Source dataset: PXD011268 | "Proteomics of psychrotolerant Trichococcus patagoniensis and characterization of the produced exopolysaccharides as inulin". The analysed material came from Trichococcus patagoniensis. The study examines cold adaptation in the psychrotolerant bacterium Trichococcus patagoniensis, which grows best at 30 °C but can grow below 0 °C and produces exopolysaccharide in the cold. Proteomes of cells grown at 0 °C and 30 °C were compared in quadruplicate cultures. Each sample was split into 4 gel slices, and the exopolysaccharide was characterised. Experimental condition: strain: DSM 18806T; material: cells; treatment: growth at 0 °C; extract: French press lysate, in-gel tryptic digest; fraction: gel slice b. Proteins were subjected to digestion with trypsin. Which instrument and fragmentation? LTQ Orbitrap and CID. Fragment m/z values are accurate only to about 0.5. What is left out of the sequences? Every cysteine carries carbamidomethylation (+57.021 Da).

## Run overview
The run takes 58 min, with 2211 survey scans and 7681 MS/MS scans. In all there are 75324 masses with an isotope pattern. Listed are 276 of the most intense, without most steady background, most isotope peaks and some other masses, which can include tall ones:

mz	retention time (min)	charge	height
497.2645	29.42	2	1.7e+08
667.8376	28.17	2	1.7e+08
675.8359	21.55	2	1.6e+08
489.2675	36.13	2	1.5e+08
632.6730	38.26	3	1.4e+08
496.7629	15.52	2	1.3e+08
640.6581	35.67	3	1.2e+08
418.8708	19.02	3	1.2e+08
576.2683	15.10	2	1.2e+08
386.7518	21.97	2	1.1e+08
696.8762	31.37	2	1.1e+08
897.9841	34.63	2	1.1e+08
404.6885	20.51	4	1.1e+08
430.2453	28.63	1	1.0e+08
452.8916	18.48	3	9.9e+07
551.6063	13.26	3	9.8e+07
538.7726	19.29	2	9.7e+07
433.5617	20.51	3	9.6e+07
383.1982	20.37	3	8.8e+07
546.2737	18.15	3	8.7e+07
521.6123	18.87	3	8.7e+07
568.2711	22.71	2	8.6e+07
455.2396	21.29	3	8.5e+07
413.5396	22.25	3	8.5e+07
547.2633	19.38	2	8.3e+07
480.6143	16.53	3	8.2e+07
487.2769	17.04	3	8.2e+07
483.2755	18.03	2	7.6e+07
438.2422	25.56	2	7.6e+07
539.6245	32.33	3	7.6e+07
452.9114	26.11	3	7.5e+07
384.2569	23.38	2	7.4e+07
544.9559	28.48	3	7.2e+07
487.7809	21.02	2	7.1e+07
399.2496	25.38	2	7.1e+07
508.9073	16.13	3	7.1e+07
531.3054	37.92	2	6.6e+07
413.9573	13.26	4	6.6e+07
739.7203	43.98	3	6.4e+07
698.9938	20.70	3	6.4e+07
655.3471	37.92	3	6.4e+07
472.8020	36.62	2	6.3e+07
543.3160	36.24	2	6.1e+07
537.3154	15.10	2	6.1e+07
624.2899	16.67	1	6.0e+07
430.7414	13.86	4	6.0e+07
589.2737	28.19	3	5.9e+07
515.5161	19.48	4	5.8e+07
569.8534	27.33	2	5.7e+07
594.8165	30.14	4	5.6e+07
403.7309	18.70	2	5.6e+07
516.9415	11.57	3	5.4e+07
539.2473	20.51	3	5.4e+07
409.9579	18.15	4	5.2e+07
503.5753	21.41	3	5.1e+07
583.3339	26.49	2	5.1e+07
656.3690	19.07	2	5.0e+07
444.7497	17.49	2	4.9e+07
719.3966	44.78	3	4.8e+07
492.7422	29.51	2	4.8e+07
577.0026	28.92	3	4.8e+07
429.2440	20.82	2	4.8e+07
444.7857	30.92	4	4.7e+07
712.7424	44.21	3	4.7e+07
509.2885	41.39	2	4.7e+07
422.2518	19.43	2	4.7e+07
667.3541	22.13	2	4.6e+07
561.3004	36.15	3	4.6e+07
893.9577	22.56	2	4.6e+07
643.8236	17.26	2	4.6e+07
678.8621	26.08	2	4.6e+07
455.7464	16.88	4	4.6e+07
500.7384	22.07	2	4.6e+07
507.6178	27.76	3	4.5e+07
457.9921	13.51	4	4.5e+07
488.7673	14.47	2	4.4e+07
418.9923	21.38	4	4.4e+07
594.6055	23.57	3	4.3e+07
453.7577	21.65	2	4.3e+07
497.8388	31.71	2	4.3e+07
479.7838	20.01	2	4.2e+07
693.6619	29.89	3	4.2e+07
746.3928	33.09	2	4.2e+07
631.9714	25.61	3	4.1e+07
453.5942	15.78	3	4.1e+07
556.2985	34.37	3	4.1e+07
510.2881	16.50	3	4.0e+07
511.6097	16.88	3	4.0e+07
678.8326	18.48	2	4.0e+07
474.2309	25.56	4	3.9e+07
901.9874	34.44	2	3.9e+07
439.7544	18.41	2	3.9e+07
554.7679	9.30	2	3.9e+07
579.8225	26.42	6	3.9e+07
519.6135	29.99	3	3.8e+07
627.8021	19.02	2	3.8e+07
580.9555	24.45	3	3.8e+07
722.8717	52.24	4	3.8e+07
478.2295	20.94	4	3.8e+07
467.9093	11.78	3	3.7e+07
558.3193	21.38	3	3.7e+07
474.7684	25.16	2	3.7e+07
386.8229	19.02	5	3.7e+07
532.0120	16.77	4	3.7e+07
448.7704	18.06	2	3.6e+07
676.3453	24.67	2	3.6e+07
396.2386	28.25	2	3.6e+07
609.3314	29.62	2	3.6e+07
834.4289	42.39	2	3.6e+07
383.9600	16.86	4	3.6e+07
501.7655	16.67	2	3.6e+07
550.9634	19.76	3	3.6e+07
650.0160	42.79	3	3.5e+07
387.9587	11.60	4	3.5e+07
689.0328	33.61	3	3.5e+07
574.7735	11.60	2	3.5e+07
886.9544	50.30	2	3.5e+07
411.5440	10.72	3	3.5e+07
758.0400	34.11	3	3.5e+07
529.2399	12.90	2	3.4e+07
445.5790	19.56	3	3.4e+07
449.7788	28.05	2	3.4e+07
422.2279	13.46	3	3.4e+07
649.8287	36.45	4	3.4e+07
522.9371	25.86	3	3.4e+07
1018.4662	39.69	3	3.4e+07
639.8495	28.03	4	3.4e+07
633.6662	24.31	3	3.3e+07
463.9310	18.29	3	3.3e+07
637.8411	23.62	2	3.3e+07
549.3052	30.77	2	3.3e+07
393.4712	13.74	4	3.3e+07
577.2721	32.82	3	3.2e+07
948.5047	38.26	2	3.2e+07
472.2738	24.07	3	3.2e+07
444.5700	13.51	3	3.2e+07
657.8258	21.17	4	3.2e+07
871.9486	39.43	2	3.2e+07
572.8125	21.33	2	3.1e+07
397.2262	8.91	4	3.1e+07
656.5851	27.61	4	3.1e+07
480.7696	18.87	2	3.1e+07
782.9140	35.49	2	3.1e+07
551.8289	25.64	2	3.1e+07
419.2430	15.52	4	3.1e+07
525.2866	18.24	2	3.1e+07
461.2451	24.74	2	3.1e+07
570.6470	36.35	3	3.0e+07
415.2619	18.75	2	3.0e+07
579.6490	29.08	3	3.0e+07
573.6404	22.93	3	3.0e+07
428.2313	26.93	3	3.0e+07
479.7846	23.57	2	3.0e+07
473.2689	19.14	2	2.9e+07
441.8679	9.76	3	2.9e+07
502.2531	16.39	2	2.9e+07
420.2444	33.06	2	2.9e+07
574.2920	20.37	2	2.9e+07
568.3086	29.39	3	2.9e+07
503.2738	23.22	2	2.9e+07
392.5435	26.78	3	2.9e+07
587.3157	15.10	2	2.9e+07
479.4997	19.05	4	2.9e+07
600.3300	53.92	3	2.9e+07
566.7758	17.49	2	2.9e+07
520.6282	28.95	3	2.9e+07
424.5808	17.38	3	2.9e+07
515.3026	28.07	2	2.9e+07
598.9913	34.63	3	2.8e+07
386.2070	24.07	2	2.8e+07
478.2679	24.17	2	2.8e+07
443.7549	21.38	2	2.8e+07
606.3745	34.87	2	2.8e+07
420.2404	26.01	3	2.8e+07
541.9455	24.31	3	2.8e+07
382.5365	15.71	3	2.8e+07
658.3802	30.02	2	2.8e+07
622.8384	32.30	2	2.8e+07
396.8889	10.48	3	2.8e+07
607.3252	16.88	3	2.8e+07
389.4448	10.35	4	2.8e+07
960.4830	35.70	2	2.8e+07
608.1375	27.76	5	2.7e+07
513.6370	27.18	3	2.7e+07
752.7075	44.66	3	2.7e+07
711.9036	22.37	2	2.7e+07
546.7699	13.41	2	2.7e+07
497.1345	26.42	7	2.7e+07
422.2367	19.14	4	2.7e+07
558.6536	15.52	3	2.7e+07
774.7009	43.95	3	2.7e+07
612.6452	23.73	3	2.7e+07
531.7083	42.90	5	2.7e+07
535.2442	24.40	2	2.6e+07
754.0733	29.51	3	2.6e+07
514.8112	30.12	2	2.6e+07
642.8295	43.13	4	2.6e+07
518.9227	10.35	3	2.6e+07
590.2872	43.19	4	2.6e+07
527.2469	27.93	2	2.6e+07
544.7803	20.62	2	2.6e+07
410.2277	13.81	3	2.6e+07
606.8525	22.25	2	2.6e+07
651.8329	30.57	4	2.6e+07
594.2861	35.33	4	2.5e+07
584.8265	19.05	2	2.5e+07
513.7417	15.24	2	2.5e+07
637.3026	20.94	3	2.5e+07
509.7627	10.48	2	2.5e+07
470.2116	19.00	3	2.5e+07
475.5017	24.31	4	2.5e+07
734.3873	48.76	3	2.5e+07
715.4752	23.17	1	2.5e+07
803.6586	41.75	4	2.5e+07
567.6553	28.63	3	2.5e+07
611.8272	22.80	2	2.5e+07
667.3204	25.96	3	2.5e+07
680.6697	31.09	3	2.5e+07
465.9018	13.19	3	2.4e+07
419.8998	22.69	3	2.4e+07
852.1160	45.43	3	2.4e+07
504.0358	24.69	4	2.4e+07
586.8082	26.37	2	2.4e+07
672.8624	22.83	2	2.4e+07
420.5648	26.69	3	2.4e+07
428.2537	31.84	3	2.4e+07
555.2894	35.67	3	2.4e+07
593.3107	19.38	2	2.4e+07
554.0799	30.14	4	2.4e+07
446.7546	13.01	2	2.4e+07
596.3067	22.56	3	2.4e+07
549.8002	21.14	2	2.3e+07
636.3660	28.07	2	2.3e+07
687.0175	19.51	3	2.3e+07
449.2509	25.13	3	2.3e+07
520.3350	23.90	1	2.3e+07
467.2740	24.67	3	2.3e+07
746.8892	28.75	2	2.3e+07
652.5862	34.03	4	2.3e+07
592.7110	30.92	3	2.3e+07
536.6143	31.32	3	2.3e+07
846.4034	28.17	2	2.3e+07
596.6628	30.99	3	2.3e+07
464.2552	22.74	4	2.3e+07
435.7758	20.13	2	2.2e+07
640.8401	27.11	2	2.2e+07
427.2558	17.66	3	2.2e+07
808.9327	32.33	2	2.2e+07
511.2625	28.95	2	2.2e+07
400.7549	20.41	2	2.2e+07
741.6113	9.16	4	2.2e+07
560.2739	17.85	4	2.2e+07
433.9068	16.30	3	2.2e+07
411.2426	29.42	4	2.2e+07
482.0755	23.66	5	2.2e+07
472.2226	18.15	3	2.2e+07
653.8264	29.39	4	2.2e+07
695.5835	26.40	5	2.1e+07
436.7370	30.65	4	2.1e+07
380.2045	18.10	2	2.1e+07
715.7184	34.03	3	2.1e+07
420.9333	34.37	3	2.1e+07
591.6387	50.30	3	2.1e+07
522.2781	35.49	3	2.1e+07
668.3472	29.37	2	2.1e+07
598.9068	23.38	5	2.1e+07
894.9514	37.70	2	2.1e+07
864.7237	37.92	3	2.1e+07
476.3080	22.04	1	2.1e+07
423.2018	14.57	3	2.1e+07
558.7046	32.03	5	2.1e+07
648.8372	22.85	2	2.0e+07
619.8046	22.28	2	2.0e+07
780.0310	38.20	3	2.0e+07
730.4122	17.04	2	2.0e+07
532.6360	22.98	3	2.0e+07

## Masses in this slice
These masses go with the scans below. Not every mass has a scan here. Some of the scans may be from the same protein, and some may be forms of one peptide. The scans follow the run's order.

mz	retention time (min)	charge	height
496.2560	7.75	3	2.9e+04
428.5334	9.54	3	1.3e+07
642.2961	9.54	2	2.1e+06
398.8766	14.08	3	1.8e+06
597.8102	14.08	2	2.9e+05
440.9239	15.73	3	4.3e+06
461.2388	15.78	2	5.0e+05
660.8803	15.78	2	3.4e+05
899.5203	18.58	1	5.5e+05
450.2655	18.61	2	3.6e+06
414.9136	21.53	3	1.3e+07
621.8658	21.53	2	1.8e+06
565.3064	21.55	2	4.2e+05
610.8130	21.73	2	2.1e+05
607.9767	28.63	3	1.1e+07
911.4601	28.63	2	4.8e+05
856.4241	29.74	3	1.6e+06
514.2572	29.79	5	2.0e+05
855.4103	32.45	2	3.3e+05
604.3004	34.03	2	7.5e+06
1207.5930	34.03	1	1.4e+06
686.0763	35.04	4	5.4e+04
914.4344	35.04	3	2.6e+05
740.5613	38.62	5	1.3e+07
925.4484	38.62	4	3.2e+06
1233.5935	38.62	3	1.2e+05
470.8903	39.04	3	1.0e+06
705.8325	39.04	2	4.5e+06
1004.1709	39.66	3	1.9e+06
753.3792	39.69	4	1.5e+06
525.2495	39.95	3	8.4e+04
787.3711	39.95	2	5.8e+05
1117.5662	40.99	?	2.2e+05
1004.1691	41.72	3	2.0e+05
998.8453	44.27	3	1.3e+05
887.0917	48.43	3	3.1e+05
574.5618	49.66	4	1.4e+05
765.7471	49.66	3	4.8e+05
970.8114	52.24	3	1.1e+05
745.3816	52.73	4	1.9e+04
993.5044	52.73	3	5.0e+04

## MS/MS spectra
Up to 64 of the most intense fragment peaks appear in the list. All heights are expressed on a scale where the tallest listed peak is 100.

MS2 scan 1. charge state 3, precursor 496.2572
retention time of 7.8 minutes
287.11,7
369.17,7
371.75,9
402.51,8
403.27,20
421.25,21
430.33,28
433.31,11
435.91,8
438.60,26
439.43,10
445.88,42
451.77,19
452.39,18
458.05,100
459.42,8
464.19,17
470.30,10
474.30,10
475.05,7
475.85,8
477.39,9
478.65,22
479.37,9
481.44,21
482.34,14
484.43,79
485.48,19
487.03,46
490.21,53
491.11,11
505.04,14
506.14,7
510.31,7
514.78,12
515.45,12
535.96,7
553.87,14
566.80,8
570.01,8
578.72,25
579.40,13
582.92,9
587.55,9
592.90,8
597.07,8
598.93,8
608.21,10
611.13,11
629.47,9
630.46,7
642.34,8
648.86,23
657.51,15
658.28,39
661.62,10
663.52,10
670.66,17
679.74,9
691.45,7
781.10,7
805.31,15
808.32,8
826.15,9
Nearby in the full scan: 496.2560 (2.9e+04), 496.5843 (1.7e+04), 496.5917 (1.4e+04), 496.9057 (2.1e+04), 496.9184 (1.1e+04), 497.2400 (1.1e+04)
Labelled peaks:
| m/z | ion |
|---|---|
| 458.05 | y14(3+) |
| 490.21 | prec-H2O(3+) |
| 445.88 | y9(2+) |
| 658.28 | y13(2+) |
| 578.72 | y11(2+) |
| 629.47 | y12(2+) |
| 808.32 | b9-H2O |
| 510.31 | y10(2+) |
| 369.17 | b8-H2O(2+) |
Candidate peptides:
  DGGTHETGAKTAITK 0.99
From: DNA topoisomerase 4 subunit B (parE, A0A2T5IKV5)

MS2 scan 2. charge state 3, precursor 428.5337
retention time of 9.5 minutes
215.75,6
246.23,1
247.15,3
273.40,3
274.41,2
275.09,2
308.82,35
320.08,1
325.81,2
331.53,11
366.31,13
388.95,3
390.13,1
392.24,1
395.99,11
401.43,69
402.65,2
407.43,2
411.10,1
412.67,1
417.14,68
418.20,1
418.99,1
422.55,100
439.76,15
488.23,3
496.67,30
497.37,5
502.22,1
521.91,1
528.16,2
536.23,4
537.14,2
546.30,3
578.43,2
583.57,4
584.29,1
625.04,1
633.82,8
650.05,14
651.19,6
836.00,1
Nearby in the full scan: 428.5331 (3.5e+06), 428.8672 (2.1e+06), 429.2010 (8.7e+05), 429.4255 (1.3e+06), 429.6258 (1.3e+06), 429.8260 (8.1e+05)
Labelled peaks:
| m/z | ion |
|---|---|
| 422.55 | prec-H2O(3+) |
| 308.82 | y5(2+) |
| 496.67 | y8(2+) or b8-H2O(2+) |
| 439.76 | y7(2+) |
| 366.31 | y6(2+) |
| 331.53 | y8(3+) |
| 215.75 | y3(2+) |
| 536.23 | b4-NH3 |
| 546.30 | b9-H2O(2+) |
| 273.40 | y4(2+) |
| 537.14 | b4-NH3 13C |
Candidate peptides:
  QYNM[Oxidation]DADRVR 0.99
From: Trigger factor (tig, A0A2T5ILQ5)

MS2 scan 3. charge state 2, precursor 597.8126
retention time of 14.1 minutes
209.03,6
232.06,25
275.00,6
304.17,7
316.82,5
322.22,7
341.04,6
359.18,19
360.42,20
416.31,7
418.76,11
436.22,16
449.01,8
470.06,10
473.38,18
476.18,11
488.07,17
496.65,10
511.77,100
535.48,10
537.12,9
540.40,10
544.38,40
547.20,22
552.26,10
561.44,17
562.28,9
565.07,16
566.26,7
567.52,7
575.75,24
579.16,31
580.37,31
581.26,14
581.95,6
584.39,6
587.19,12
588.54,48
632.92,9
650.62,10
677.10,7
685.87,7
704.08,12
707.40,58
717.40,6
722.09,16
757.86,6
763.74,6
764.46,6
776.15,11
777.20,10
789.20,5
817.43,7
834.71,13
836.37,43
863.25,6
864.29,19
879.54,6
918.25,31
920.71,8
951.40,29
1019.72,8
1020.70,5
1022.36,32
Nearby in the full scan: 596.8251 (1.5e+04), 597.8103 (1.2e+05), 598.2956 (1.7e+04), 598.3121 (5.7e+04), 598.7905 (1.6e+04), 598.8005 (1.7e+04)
Labelled peaks:
| m/z | ion |
|---|---|
| 511.77 | y9(2+) |
| 707.40 | y6 |
| 588.54 | prec-H2O(2+) |
| 836.37 | y7 |
| 544.38 | y5 |
| 1022.36 | y9 |
| 951.40 | y8 |
| 232.06 | y2 |
| 547.20 | y10(2+) |
| 359.18 | b4 |
| 473.38 | y4 |
| 488.07 | b5 |
| 722.09 | b7 |
| 704.08 | b7-H2O |
| 418.76 | y7(2+) |
| 476.18 | y8(2+) |
| 470.06 | b5-H2O |
| 817.43 | b8-H2O |
| 341.04 | b4-H2O |
Candidate peptides:
  TAADEYAIKGR 0.99
From: DNA gyrase subunit A (gyrA, A0A2T5IIJ2)

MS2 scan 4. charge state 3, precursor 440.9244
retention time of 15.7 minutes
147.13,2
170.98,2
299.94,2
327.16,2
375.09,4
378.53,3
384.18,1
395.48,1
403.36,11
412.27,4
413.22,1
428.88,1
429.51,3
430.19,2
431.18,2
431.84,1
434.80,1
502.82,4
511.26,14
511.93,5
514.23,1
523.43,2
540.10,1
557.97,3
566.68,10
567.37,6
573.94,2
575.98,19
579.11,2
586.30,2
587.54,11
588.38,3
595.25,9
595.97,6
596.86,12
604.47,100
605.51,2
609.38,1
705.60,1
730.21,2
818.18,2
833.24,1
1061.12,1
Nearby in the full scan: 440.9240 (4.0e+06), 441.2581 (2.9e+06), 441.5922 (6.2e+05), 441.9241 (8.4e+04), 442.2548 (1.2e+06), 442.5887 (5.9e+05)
Labelled peaks:
| m/z | ion |
|---|---|
| 604.47 | y10(2+) |
| 575.98 | y9(2+) |
| 511.26 | y8(2+) |
| 403.36 | y10(3+) |
| 587.54 | b10(2+) |
| 566.68 | y9-H2O(2+) |
| 595.25 | y10-H2O(2+) |
| 375.09 | y3 |
| 429.51 | y7(2+) |
| 170.98 | b2 |
| 523.43 | b9(2+) |
Candidate peptides:
  LGEYKNLKVEK 0.99
From: Trigger factor (tig, A0A2T5ILQ5)

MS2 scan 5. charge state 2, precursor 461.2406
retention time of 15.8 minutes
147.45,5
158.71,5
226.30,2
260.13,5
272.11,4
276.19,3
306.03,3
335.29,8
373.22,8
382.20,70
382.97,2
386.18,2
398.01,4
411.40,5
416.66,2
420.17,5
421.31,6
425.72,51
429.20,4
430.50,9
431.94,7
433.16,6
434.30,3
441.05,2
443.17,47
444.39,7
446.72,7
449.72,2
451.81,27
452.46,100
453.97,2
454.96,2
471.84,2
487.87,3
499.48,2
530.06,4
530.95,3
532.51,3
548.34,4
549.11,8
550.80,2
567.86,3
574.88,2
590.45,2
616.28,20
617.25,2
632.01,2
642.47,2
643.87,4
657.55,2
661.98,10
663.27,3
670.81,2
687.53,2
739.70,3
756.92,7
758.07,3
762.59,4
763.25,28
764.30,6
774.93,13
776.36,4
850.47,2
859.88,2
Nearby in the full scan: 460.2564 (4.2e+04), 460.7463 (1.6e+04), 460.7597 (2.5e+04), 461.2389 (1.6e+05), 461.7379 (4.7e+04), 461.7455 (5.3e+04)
Labelled peaks:
| m/z | ion |
|---|---|
| 452.46 | prec-H2O(2+) |
| 382.20 | y6(2+) |
| 425.72 | y7(2+) |
| 763.25 | y6 |
| 616.28 | y5 |
| 661.98 | b6 |
| 373.22 | y3 |
| 549.11 | b5 |
| 764.30 | y6 13C |
| 260.13 | y2 |
| 306.03 | b3 |
| 850.47 | y7 |
| 617.25 | y5 13C |
Candidate peptides:
  ASM[Oxidation]QDILK 0.99
From: DNA topoisomerase 4 subunit B (parE, A0A2T5IKV5)

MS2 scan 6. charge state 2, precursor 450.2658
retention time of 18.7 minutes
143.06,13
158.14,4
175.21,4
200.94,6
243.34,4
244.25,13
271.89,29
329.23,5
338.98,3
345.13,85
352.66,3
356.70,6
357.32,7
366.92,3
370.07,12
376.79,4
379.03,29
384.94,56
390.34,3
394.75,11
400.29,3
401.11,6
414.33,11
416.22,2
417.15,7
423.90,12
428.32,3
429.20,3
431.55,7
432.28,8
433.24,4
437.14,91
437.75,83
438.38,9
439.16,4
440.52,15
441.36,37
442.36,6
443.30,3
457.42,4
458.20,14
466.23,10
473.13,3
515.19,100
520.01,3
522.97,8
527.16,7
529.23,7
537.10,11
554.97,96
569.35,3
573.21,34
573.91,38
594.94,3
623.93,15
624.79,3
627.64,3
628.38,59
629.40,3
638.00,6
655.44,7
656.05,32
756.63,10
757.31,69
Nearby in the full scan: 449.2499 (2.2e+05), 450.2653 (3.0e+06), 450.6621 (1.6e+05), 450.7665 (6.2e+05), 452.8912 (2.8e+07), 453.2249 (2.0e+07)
Labelled peaks:
| m/z | ion |
|---|---|
| 515.19 | y5 |
| 554.97 | b6 |
| 345.13 | y3 |
| 757.31 | y7 |
| 628.38 | y6 |
| 384.94 | b4 |
| 441.36 | prec-H2O(2+) |
| 656.05 | b7 |
| 271.89 | b3 |
| 379.03 | y7(2+) |
| 458.20 | y4 |
| 143.06 | b2 |
| 244.25 | y2 or a3 |
| 370.07 | y7-H2O(2+) |
| 537.10 | b6-H2O |
| 629.40 | y6 13C |
Candidate peptides:
  AAELGITPK 0.99
From: Methionine--tRNA ligase (metG, A0A2T5IPC9)

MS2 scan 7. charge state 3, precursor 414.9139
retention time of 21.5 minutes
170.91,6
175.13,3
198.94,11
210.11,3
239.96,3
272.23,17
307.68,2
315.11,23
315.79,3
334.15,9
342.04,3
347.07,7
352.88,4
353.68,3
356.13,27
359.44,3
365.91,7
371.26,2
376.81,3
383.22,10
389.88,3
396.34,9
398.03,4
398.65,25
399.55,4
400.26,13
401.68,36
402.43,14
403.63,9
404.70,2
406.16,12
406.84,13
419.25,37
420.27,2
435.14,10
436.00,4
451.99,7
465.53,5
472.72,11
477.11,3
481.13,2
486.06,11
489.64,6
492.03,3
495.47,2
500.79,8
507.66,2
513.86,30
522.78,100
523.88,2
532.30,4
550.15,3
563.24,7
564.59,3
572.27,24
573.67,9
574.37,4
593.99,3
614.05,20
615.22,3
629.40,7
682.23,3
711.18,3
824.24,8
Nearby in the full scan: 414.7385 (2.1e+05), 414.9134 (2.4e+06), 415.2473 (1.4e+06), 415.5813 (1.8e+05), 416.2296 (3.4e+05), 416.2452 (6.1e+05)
Labelled peaks:
| m/z | ion |
|---|---|
| 522.78 | y9(2+) |
| 419.25 | y3 |
| 356.13 | b7(2+) |
| 572.27 | y10(2+) |
| 315.11 | y5(2+) |
| 614.05 | b6 |
| 272.23 | y2 |
| 486.06 | b9(2+) |
| 198.94 | b2 |
| 824.24 | b8 |
| 532.30 | y4 |
| 615.22 | b6 13C |
| 711.18 | b7 |
| 307.68 | b6(2+) |
| 420.27 | y3 13C |
Candidate peptides:
  VVEKGTPIFPR 0.99
From: Methionine--tRNA ligase (metG, A0A2T5IPC9)

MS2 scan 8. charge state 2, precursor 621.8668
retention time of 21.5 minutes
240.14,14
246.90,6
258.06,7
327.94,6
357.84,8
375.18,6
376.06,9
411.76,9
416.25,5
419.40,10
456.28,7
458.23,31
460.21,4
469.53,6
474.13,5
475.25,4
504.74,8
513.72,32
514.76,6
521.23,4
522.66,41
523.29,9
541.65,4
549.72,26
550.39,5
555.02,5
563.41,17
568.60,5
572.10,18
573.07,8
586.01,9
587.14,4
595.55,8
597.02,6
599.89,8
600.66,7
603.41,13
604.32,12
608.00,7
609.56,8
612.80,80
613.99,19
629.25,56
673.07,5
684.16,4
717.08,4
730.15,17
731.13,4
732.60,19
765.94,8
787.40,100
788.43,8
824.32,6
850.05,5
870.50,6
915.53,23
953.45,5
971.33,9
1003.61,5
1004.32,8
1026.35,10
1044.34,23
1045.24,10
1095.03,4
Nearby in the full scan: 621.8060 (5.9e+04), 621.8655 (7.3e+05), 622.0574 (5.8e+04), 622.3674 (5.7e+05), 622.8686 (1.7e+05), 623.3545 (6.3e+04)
The same neutral mass as scan 7, at another charge and at about the same time. Recurring here: that scan's b8, y9(2+) and y10(2+).
Labelled peaks:
| m/z | ion |
|---|---|
| 787.40 | y7 |
| 612.80 | prec-H2O(2+) |
| 629.25 | y5 |
| 522.66 | y9(2+) |
| 513.72 | y9-H2O(2+) |
| 458.23 | y8(2+) |
| 1044.34 | y9 |
| 915.53 | y8 |
| 572.10 | y10(2+) |
| 730.15 | y6 |
| 563.41 | y10-H2O(2+) |
| 1045.24 | y9 13C |
| 971.33 | b9 |
| 788.43 | y7 13C |
| 456.28 | b4 |
| 824.32 | b8 |
| 327.94 | b3 |
| 953.45 | b9-H2O |
| 731.13 | y6 13C |
Candidate peptides:
  VVEKGTPIFPR 0.99
From: Methionine--tRNA ligase (metG, A0A2T5IPC9)

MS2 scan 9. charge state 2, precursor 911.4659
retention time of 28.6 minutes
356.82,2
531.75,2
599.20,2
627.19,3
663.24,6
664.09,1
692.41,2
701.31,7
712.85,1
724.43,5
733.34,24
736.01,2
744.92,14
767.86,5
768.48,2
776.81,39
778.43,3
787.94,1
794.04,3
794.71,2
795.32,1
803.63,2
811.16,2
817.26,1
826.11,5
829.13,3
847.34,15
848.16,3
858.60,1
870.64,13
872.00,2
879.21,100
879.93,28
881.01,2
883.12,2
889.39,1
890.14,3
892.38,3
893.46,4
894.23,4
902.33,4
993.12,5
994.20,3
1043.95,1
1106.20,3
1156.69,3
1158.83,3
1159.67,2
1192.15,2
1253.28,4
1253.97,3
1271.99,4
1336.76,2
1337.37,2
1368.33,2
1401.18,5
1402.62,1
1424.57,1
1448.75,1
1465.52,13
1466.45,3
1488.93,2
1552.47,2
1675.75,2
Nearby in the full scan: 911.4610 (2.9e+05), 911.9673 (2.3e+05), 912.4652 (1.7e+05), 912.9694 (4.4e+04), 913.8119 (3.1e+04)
Labelled peaks:
| m/z | ion |
|---|---|
| 776.81 | y13(2+) |
| 733.34 | y12(2+) |
| 1465.52 | y12 |
| 663.24 | y5 |
| 993.12 | y8 |
| 826.11 | y14(2+) |
| 1253.28 | y10 |
| 829.13 | b8 |
| 627.19 | y10(2+) |
| 1106.20 | y9 |
| 892.38 | y7 |
| 1466.45 | y12 13C |
| 994.20 | y8 13C |
| 356.82 | b4 |
| 1675.75 | b15 |
| 1552.47 | y13 |
| 811.16 | b8-H2O |
| 664.09 | y5 13C |
Candidate peptides:
  GLVSPDM[Oxidation]LTNDIQM[Oxidation]KK 0.99
From: Trigger factor (tig, A0A2T5ILQ5)

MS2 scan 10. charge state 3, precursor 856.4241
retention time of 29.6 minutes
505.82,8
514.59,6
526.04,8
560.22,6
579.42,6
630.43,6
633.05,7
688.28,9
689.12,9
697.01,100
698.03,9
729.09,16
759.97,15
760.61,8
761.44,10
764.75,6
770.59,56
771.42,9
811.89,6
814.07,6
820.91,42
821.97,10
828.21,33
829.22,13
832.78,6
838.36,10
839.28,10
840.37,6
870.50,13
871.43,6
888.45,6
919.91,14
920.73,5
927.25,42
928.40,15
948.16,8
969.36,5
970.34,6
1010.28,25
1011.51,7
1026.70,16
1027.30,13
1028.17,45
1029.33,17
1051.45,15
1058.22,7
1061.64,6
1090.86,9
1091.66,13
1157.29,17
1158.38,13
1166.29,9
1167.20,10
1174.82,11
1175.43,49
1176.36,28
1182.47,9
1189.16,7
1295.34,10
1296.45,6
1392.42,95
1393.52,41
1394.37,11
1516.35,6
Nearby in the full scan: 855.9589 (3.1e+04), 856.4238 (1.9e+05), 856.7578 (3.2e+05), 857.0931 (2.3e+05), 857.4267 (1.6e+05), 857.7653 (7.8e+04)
Labelled peaks:
| m/z | ion |
|---|---|
| 697.01 | y12(2+) |
| 1392.42 | y12 |
| 770.59 | y13(2+) or y20(3+) |
| 1175.43 | b11 |
| 1028.17 | b10 |
| 927.25 | b9 |
| 820.91 | y14(2+) |
| 1393.52 | y12 13C |
| 828.21 | b8 |
| 1176.36 | b11 13C |
| 1010.28 | b10-H2O |
| 1029.33 | b10 13C |
| 1026.70 | y18(2+) |
| 729.09 | b7 |
| 1051.45 | y9 |
| 928.40 | b9 13C |
| 919.91 | y16(2+) |
| 829.22 | b8 13C |
| 870.50 | y15(2+) |
| 1295.34 | y11 |
| 1166.29 | y10 |
| 689.12 | y6 |
| 1090.86 | y19(2+) |
| 1182.47 | b21(2+) |
| 526.04 | y9(2+) |
| 1061.64 | b19(2+) |
| 514.59 | b10(2+) |
| 560.22 | y5 |
| 1296.45 | y11 13C |
| 969.36 | y17(2+) |
Candidate peptides:
  AGEEKDVVVTFPEDYQAEDLKGK 0.99
From: Trigger factor (tig, A0A2T5ILQ5)

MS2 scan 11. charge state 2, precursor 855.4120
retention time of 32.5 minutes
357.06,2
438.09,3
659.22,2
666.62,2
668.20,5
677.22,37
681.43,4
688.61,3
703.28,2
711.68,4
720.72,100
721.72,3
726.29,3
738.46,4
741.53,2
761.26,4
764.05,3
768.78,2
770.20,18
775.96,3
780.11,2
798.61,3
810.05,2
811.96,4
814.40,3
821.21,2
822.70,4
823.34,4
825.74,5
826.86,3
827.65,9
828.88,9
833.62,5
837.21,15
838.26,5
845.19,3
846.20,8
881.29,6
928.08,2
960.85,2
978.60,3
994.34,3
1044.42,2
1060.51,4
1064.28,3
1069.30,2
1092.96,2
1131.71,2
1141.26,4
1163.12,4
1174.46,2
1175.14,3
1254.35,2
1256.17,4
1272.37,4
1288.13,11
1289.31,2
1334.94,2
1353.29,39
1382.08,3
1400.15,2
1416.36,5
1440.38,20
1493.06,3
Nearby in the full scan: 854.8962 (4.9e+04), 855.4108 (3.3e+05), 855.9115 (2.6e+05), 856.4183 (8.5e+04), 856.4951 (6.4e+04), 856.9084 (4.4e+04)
Compared with scan 9, the neutral mass is about 112.11 Da lighter. Shared peaks include that scan's b4. Shifted by that mass, divided by the ion's charge: that scan's y10 to 1141.26 (y9 here), y12 to 1353.29 (y11 here), y12(2+) to 677.22 (y11(2+) here), y13 to 1440.38 (y12 here), y13(2+) to 720.72 (y12(2+) here).
Labelled peaks:
| m/z | ion |
|---|---|
| 720.72 | y12(2+) |
| 1353.29 | y11 |
| 677.22 | y11(2+) |
| 1440.38 | y12 |
| 770.20 | y13(2+) |
| 846.20 | prec-H2O(2+) |
| 1416.36 | b13 |
| 1141.26 | y9 |
| 845.19 | b8 |
| 1175.14 | b11 |
| 764.05 | y6 |
| 357.06 | b4 |
| 928.08 | b9-H2O |
Candidate peptides:
  GLVSPDM[Dioxidation]LTNDIQM[Oxidation]K 0.90
From: Trigger factor (tig, A0A2T5ILQ5)

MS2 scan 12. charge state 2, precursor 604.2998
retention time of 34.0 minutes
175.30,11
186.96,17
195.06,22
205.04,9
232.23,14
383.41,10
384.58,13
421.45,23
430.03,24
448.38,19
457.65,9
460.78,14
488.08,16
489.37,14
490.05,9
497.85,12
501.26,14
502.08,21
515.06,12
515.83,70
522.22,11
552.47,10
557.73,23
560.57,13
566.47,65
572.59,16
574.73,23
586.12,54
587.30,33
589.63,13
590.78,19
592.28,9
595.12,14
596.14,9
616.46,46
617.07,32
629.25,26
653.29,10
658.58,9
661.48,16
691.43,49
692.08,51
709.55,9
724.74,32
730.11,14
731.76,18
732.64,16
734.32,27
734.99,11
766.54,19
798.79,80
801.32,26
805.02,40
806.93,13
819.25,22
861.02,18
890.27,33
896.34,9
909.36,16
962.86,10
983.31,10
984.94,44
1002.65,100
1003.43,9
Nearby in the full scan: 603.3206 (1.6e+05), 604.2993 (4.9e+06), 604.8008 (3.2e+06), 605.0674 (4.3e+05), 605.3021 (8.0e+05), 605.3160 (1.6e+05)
Labelled peaks:
| m/z | ion |
|---|---|
| 515.83 | b5 |
| 692.08 | y7 |
| 805.02 | y8 |
| 890.27 | b9 |
| 617.07 | b6 |
| 819.25 | b8 |
| 488.08 | a5 |
| 595.12 | prec-H2O(2+) |
| 205.04 | y2 |
Candidate peptides:
  AMSIITDSAIEG 0.99
From: Trigger factor (tig, A0A2T5ILQ5)

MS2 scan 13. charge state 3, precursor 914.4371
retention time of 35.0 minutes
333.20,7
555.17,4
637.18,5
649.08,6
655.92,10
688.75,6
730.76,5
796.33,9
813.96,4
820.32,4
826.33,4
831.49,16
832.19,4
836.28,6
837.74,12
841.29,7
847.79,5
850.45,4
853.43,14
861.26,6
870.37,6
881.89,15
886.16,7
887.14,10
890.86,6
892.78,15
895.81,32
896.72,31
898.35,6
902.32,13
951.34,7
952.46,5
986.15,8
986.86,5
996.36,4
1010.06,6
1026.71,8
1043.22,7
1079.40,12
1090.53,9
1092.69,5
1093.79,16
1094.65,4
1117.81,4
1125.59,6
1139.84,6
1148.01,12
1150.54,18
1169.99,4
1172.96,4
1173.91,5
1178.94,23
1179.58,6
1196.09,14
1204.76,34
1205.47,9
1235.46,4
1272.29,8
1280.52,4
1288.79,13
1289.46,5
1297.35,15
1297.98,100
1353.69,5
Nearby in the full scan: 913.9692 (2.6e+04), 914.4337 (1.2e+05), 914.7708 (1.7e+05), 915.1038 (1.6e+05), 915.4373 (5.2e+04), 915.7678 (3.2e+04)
Labelled peaks:
| m/z | ion |
|---|---|
| 1297.98 | b23(2+) |
| 1204.76 | b22(2+) |
| 895.81 | b17(2+) |
| 1178.94 | y20(2+) |
| 1150.54 | y9 |
| 1093.79 | y18(2+) |
| 1297.35 | y10 |
| 853.43 | a9 |
| 1196.09 | b22-H2O(2+) |
| 1079.40 | y8 |
| 887.14 | b17-H2O(2+) |
| 796.33 | b15(2+) |
| 1026.71 | b19(2+) |
| 986.15 | y16-H2O(2+) |
| 333.20 | y2 |
| 951.34 | y7 |
| 836.28 | y6 |
| 1235.46 | y21(2+) |
| 555.17 | b6 |
| 1280.52 | y10-NH3 |
Candidate peptides:
  AAELGITPKEYVDGM[Oxidation]AQDM[Oxidation]QDLWK 0.99
From: Methionine--tRNA ligase (metG, A0A2T5IPC9)

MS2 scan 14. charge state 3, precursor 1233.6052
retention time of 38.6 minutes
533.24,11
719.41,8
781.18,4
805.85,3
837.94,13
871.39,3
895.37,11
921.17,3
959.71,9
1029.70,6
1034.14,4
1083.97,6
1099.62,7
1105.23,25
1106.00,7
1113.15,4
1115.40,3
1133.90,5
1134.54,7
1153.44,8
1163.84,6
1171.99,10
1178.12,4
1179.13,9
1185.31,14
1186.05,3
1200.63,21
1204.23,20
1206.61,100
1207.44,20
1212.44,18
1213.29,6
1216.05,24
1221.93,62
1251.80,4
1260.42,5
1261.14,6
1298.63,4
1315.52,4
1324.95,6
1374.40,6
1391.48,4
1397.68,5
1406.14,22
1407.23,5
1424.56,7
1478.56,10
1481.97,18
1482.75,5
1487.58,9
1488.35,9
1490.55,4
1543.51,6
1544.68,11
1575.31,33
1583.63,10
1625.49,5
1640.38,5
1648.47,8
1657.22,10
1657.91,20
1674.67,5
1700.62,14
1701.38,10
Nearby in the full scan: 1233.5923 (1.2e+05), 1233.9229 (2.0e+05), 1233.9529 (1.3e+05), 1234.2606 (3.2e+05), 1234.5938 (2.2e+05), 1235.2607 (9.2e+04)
Labelled peaks:
| m/z | ion |
|---|---|
| 1105.23 | y28(3+) |
| 1406.14 | y24(2+) |
| 1204.23 | y21(2+) |
| 1481.97 | b26-H2O(2+) |
| 1700.62 | y29(2+) |
| 837.94 | y14(2+) |
| 895.37 | y15(2+) |
| 1544.68 | y13-NH3 or y26(2+) |
| 533.24 | y4 |
| 1583.63 | b28(2+) |
| 1171.99 | y30(3+) |
| 1657.22 | y28(2+) |
| 1487.58 | y25(2+) |
| 959.71 | y16(2+) |
| 1153.44 | y20(2+) |
| 719.41 | y6 |
| 1424.56 | y12 |
| 1674.67 | y14 |
| 871.39 | b8-NH3 |
Candidate peptides:
  QGISPELYYQITGTTEKDLHVQM[Oxidation]ESDADERTK 0.99
From: Trigger factor (tig, A0A2T5ILQ5)

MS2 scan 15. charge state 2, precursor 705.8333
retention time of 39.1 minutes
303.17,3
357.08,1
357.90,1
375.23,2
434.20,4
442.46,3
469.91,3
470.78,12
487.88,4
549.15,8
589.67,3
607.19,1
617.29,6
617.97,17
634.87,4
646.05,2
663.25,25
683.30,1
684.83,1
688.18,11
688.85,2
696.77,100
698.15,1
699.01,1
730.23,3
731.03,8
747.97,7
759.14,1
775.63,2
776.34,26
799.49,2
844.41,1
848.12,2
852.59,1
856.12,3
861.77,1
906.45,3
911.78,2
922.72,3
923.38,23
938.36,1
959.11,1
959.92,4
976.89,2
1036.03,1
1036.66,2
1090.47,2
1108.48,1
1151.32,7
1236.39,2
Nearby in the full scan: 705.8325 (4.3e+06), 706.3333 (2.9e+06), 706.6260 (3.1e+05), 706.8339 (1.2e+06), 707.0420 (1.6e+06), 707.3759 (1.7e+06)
Labelled peaks:
| m/z | ion |
|---|---|
| 696.77 | prec-H2O(2+) |
| 776.34 | y6 |
| 663.25 | y5 |
| 923.38 | y7 |
| 549.15 | y4 |
| 617.29 | b5-H2O |
| 434.20 | y3 |
| 730.23 | b6-H2O |
| 303.17 | y2 |
| 906.45 | y7-NH3 |
| 1236.39 | b10 |
Candidate peptides:
  QMDLFLNDMQR 0.99
From: Trigger factor (tig, A0A2T5ILQ5)

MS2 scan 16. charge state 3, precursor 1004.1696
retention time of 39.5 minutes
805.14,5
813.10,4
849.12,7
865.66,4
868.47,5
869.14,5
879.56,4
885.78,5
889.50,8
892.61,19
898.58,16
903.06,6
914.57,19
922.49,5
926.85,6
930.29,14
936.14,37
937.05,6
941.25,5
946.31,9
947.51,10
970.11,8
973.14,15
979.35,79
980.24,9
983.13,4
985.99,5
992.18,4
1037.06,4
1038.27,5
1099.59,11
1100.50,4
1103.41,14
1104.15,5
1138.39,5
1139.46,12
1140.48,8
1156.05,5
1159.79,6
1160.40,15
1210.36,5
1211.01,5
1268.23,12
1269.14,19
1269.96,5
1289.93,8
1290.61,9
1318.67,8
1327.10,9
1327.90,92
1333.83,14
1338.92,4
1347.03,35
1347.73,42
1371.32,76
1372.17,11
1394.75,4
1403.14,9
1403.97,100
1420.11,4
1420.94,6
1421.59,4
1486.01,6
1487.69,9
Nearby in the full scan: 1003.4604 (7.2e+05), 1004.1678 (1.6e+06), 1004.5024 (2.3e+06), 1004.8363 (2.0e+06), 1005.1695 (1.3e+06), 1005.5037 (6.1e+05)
Relative to scan 11, the neutral mass is about 1300.68 Da heavier. Shifted by that mass, divided by the ion's charge: scan 11's y11(2+) to 1327.90 (y24(2+) here), y12(2+) to 1371.32 (y25(2+) here), y13(2+) to 1420.94 (y26(2+) here).
Labelled peaks:
| m/z | ion |
|---|---|
| 1403.97 | b26(2+) |
| 1327.90 | y24(2+) |
| 979.35 | b27(3+) |
| 1371.32 | y25(2+) |
| 936.14 | b26(3+) |
| 1347.03 | b25(2+) |
| 914.57 | b9 or y25(3+) |
| 898.58 | b25(3+) |
| 1160.40 | b21(2+) |
| 1103.41 | b20(2+) |
| 1268.23 | b23(2+) |
| 1099.59 | y20(2+) |
| 947.51 | y26(3+) |
| 1318.67 | y24-H2O(2+) |
| 1420.94 | y26(2+) |
| 1156.05 | y21(2+) |
| 992.18 | y18(2+) |
Candidate peptides:
  GLVSPDMLTNDIQM[Oxidation]KKAM[Oxidation]SIITDSAIEG 0.95
From: Trigger factor (tig, A0A2T5ILQ5)

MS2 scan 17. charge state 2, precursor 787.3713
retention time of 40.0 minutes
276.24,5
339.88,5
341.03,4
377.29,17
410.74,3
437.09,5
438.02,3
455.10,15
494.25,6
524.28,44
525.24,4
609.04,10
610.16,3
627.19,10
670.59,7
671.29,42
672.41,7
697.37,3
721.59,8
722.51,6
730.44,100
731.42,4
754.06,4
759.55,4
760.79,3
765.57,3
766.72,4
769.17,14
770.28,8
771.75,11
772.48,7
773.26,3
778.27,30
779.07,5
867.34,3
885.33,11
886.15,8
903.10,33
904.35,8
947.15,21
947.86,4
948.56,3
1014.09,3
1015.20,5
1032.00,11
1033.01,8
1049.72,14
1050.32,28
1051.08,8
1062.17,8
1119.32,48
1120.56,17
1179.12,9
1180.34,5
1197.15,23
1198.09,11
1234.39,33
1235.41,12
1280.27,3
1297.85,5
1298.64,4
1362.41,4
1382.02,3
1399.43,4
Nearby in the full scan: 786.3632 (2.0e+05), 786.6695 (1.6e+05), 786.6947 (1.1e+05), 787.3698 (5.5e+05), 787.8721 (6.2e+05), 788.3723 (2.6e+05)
Labelled peaks:
| m/z | ion |
|---|---|
| 730.44 | y12(2+) |
| 1119.32 | y9 |
| 524.28 | y4 |
| 671.29 | y5 |
| 903.10 | b9 |
| 1234.39 | y10 |
| 778.27 | prec-H2O(2+) |
| 1050.32 | b10 |
| 947.15 | y7 |
| 377.29 | y3 |
| 455.10 | b5 |
| 1235.41 | y10 13C |
| 885.33 | b9-H2O |
| 609.04 | b7-H2O |
| 627.19 | b7 |
| 1062.17 | y8 |
| 672.41 | y5 13C |
| 494.25 | b6-H2O |
| 276.24 | y2 |
| 437.09 | b5-H2O |
| 339.88 | b4 |
| 1399.43 | b13 |
| 1362.41 | y11 |
| 525.24 | y4 13C |
Candidate peptides:
  GGPQDGDYLFFTTR 0.99
From: DNA gyrase subunit A (gyrA, A0A2T5IIJ2)

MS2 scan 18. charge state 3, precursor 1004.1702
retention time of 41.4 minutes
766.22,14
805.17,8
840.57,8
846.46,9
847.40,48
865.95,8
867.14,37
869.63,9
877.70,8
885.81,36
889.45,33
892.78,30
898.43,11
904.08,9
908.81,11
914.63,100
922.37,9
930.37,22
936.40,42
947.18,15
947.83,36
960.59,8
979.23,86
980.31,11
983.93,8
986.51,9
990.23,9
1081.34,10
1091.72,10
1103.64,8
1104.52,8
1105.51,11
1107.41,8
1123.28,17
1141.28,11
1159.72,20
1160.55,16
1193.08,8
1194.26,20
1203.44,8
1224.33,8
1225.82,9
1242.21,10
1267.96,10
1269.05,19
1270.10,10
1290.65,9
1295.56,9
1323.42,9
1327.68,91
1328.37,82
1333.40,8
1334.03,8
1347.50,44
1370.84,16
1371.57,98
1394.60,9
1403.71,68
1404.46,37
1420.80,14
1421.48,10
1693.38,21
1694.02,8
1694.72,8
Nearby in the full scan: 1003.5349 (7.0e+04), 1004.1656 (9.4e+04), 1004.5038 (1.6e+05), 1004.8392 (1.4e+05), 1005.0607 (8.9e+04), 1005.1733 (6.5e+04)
Labelled peaks:
| m/z | ion |
|---|---|
| 914.63 | y25(3+) |
| 1371.57 | y25(2+) |
| 1327.68 | y24(2+) |
| 1403.71 | b26(2+) |
| 1347.50 | b25(2+) |
| 936.40 | b26(3+) |
| 885.81 | y24(3+) or b16-H2O(2+) |
| 947.83 | y26(3+) |
| 930.37 | b9 or b17(2+) |
| 1159.72 | b11 |
| 1160.55 | b11 13C |
| 1420.80 | y26(2+) |
| 1091.72 | y20(2+) |
| 983.93 | y18(2+) |
| 1103.64 | b20(2+) |
Candidate peptides:
  GLVSPDM[Oxidation]LTNDIQMKKAM[Oxidation]SIITDSAIEG 0.45
  GLVSPDM[Oxidation]LTNDIQM[Oxidation]KKAMSIITDSAIEG 0.20
  GLVSPDMLTNDIQM[Oxidation]KKAM[Oxidation]SIITDSAIEG 0.20
Positional isomers that this scan does not fully resolve.
From: Trigger factor (tig, A0A2T5ILQ5)

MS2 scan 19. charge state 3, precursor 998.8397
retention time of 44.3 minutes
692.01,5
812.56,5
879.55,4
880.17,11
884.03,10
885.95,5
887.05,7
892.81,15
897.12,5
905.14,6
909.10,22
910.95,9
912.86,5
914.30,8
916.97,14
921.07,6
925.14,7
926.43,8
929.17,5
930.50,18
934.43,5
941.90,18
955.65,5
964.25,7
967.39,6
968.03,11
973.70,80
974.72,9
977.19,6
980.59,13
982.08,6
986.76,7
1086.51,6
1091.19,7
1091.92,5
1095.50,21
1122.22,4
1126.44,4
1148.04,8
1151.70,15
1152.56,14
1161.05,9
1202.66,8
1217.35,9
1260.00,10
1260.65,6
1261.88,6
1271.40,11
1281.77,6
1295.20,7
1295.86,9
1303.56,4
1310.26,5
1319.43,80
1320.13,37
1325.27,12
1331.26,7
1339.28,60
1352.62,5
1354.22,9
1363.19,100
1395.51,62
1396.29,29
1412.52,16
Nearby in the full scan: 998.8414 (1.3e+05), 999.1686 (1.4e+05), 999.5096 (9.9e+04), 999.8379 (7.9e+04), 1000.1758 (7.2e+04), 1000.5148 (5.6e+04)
Against scan 16, this peptide measures about 15.99 Da lighter. Moved by the same mass, divided by the ion's charge: that scan's b20(2+) to 1095.50, b23(2+) to 1260.00, b25(2+) to 1339.28, b26(2+) to 1395.51, y21(2+) to 1148.04.
Labelled peaks:
| m/z | ion |
|---|---|
| 1363.19 | y25(2+) |
| 1319.43 | y24(2+) |
| 1395.51 | b26(2+) |
| 1339.28 | b25(2+) |
| 1095.50 | b20(2+) |
| 1412.52 | y26(2+) |
| 880.17 | y24(3+) |
| 1271.40 | y23(2+) |
| 1260.00 | b23(2+) |
| 1354.22 | y25-H2O(2+) |
| 926.43 | y17(2+) |
| 1148.04 | y21(2+) |
| 1202.66 | b22(2+) |
Candidate peptides:
  GLVSPDMLTNDIQMKKAM[Oxidation]SIITDSAIEG 0.80
  GLVSPDMLTNDIQM[Oxidation]KKAMSIITDSAIEG 0.20
Positional isomers that this scan does not fully resolve.
From: Trigger factor (tig, A0A2T5ILQ5)

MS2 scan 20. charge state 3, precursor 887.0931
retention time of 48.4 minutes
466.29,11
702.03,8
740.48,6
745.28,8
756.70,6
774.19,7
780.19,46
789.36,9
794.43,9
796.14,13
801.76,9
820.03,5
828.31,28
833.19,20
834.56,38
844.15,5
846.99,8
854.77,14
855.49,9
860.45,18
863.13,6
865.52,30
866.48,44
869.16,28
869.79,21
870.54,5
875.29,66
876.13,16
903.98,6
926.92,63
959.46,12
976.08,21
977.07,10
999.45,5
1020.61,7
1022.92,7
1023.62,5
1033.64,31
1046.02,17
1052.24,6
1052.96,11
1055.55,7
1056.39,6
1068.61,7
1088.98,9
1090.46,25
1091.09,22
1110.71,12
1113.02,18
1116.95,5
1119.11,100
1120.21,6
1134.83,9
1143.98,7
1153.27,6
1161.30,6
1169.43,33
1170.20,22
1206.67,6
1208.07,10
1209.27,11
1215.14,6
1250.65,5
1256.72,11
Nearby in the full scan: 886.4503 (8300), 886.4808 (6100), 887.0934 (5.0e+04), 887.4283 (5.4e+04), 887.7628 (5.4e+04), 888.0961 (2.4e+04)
Labelled peaks:
| m/z | ion |
|---|---|
| 1119.11 | y20(2+) |
| 926.92 | y16(2+) |
| 780.19 | y21(3+) |
| 834.56 | y22(3+) |
| 1169.43 | y21(2+) |
| 1033.64 | y18(2+) |
| 1090.46 | y19(2+) |
| 869.79 | y15(2+) |
| 796.14 | y14(2+) |
| 466.29 | y4 |
| 789.36 | b8-H2O |
| 745.28 | y13(2+) |
Candidate peptides:
  GTYTGNNVDFTNDIFHVANLGFDK 0.99
From: Radical SAM core domain-containing protein (C8U37_1309, A0A2T5I8U1)

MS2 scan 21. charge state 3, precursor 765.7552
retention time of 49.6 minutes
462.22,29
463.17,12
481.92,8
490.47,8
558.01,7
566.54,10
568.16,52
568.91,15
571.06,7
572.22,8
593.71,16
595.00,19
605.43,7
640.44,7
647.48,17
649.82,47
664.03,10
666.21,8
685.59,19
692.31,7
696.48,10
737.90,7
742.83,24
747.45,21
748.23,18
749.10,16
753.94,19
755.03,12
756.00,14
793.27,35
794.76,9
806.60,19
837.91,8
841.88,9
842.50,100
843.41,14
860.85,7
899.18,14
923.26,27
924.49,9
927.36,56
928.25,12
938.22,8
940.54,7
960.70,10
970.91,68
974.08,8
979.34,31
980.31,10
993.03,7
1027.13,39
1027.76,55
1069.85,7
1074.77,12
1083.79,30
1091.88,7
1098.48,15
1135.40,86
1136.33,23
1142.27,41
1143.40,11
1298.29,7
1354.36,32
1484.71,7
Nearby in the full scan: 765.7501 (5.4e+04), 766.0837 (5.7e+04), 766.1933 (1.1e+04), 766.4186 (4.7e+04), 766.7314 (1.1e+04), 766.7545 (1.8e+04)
Labelled peaks:
| m/z | ion |
|---|---|
| 842.50 | y14(2+) |
| 1135.40 | y10 |
| 970.91 | y17(2+) |
| 927.36 | y16(2+) |
| 1027.76 | y18(2+) |
| 568.16 | y10(2+) |
| 649.82 | y11(2+) |
| 1083.79 | y19(2+) |
| 462.22 | y8(2+) |
| 742.83 | y12(2+) |
| 1136.33 | y10 13C |
| 685.59 | y18(3+) |
| 899.18 | y15(2+) |
| 1484.71 | y12 |
Candidate peptides:
  QILSGIAQWYPDPAYFIGKK 0.90
From: Methionine--tRNA ligase (metG, A0A2T5IPC9)

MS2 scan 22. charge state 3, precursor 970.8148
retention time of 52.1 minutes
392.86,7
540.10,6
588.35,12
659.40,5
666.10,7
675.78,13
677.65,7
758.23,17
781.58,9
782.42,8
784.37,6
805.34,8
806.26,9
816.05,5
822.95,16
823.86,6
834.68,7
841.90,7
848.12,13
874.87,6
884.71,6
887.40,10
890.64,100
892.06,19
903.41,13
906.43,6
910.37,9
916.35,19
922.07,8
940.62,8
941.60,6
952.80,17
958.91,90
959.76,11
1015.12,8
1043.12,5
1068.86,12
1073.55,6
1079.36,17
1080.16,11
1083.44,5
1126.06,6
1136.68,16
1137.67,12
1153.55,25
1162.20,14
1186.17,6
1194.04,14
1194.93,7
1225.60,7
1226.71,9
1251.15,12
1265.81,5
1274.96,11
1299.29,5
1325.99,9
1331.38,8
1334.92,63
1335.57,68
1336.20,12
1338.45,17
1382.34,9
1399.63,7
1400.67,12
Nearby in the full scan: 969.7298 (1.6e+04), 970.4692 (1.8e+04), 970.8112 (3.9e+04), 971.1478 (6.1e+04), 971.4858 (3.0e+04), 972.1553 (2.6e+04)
Labelled peaks:
| m/z | ion |
|---|---|
| 890.64 | y24(3+) |
| 1335.57 | y24(2+) |
| 1079.36 | y19(2+) |
| 1162.20 | b21(2+) |
| 903.41 | y8 |
| 588.35 | y5 |
| 1251.15 | y22(2+) |
| 1226.71 | b22(2+) |
| 910.37 | b16-H2O(2+) |
| 781.58 | b14-H2O(2+) |
| 1015.12 | y18(2+) |
| 834.68 | y22(3+) |
| 841.90 | y15(2+) |
| 784.37 | y14(2+) |
| 1073.55 | y10 |
| 1083.44 | b10-NH3 |
Candidate peptides:
  QLPALDDEFAKDVDEEVASLDELKAK with a sodium ion in place of a proton (+21.982 Da); the site is not settled 0.90
From: Trigger factor (tig, A0A2T5ILQ5)

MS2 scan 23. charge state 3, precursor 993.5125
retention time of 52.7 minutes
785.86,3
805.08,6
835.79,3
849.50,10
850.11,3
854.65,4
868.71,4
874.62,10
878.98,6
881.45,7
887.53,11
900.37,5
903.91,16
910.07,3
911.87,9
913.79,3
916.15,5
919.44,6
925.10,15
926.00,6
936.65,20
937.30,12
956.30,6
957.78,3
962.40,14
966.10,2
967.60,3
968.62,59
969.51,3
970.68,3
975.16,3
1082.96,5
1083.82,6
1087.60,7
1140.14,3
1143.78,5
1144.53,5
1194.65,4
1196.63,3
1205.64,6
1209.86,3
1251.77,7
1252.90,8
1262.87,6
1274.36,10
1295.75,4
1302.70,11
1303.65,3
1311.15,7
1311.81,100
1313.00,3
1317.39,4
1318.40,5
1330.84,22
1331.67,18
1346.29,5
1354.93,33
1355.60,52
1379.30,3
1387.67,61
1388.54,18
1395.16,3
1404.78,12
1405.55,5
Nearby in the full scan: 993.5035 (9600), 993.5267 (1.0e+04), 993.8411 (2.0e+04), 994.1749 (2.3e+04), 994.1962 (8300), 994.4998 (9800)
Relative to scan 16, the neutral mass is about 31.97 Da lighter. Moved by the same mass, divided by the ion's charge: scan 16's b26(2+) to 1387.67, b27(3+) to 968.62, y21(2+) to 1140.14, y24(2+) to 1311.81, y25(2+) to 1355.60.
Labelled peaks:
| m/z | ion |
|---|---|
| 1311.81 | y24(2+) |
| 1387.67 | b26(2+) |
| 968.62 | b27(3+) |
| 1355.60 | y25(2+) |
| 903.91 | y25(3+) |
| 1404.78 | y26(2+) |
| 1302.70 | y24-H2O(2+) |
| 1205.64 | y22(2+) |
| 1140.14 | y21(2+) |
Candidate peptides:
  GLVSPDMLTNDIQMKKAMSIITDSAIEG 0.99
From: Trigger factor (tig, A0A2T5ILQ5)

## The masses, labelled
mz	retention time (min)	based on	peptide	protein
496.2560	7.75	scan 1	DGGTHETGAKTAITK	parE
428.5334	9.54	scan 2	QYNM[Oxidation]DADRVR	tig
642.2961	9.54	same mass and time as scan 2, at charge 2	QYNM[Oxidation]DADRVR	tig
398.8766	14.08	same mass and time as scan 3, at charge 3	TAADEYAIKGR	gyrA
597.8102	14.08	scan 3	TAADEYAIKGR	gyrA
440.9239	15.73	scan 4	LGEYKNLKVEK	tig
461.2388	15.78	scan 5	ASM[Oxidation]QDILK	parE
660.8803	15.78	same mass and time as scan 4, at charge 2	LGEYKNLKVEK	tig
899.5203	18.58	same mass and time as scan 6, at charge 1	AAELGITPK	metG
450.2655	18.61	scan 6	AAELGITPK	metG
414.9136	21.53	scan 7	VVEKGTPIFPR	metG
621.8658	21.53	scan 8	VVEKGTPIFPR	metG
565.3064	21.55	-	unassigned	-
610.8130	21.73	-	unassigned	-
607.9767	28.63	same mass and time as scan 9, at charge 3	GLVSPDM[Oxidation]LTNDIQM[Oxidation]KK	tig
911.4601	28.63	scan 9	GLVSPDM[Oxidation]LTNDIQM[Oxidation]KK	tig
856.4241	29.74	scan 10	AGEEKDVVVTFPEDYQAEDLKGK	tig
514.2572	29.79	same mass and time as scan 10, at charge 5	AGEEKDVVVTFPEDYQAEDLKGK	tig
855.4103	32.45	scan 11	GLVSPDM[Dioxidation]LTNDIQM[Oxidation]K	tig
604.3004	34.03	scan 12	AMSIITDSAIEG	tig
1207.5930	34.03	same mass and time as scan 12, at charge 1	AMSIITDSAIEG	tig
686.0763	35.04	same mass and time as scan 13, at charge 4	AAELGITPKEYVDGM[Oxidation]AQDM[Oxidation]QDLWK	metG
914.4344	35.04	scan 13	AAELGITPKEYVDGM[Oxidation]AQDM[Oxidation]QDLWK	metG
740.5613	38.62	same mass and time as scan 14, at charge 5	QGISPELYYQITGTTEKDLHVQM[Oxidation]ESDADERTK	tig
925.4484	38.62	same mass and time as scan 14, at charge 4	QGISPELYYQITGTTEKDLHVQM[Oxidation]ESDADERTK	tig
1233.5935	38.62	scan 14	QGISPELYYQITGTTEKDLHVQM[Oxidation]ESDADERTK	tig
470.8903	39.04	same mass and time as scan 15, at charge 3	QMDLFLNDMQR	tig
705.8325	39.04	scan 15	QMDLFLNDMQR	tig
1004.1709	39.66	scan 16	GLVSPDMLTNDIQM[Oxidation]KKAM[Oxidation]SIITDSAIEG	tig
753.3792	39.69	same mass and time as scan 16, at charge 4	GLVSPDMLTNDIQM[Oxidation]KKAM[Oxidation]SIITDSAIEG	tig
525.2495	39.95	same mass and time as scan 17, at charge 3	GGPQDGDYLFFTTR	gyrA
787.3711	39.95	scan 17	GGPQDGDYLFFTTR	gyrA
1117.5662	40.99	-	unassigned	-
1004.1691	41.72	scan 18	GLVSPDM[Oxidation]LTNDIQMKKAM[Oxidation]SIITDSAIEG (site uncertain)	tig
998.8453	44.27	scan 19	GLVSPDMLTNDIQMKKAM[Oxidation]SIITDSAIEG (site uncertain)	tig
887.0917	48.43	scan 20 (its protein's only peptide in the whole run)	GTYTGNNVDFTNDIFHVANLGFDK	Radical SAM core domain-containing protein (A0A2T5I8U1) (rests on one peptide)
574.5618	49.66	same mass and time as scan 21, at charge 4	QILSGIAQWYPDPAYFIGKK	metG
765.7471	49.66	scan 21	QILSGIAQWYPDPAYFIGKK	metG
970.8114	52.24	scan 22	QLPALDDEFAKDVDEEVASLDELKAK with a sodium ion in place of a proton (+21.982 Da); the site is not settled	tig
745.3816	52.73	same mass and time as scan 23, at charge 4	GLVSPDMLTNDIQMKKAMSIITDSAIEG	tig
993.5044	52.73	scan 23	GLVSPDMLTNDIQMKKAMSIITDSAIEG	tig

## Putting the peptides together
- Scans 1 and 5: 2 peptides of DNA topoisomerase 4 subunit B (parE, A0A2T5IKV5). These scans cover residues 279-293 and 462-469 of its 689 residues.
- Scans 2, 4, 9, 10, 11, 12, 14, 15, 16, 18, 19, 22 and 23: 10 peptides of Trigger factor (tig, A0A2T5ILQ5). These scans cover residues 118-128, 208-230, 245-270, 316-358 and 389-426 of its 426 residues.
- Scans 3 and 17: 2 peptides of DNA gyrase subunit A (gyrA, A0A2T5IIJ2). These scans cover residues 610-623 and 728-738 of its 875 residues.
- Scans 6, 7, 8, 13 and 21: 4 peptides of Methionine--tRNA ligase (metG, A0A2T5IPC9). These scans cover residues 63-86, 512-522 and 607-626 of its 672 residues.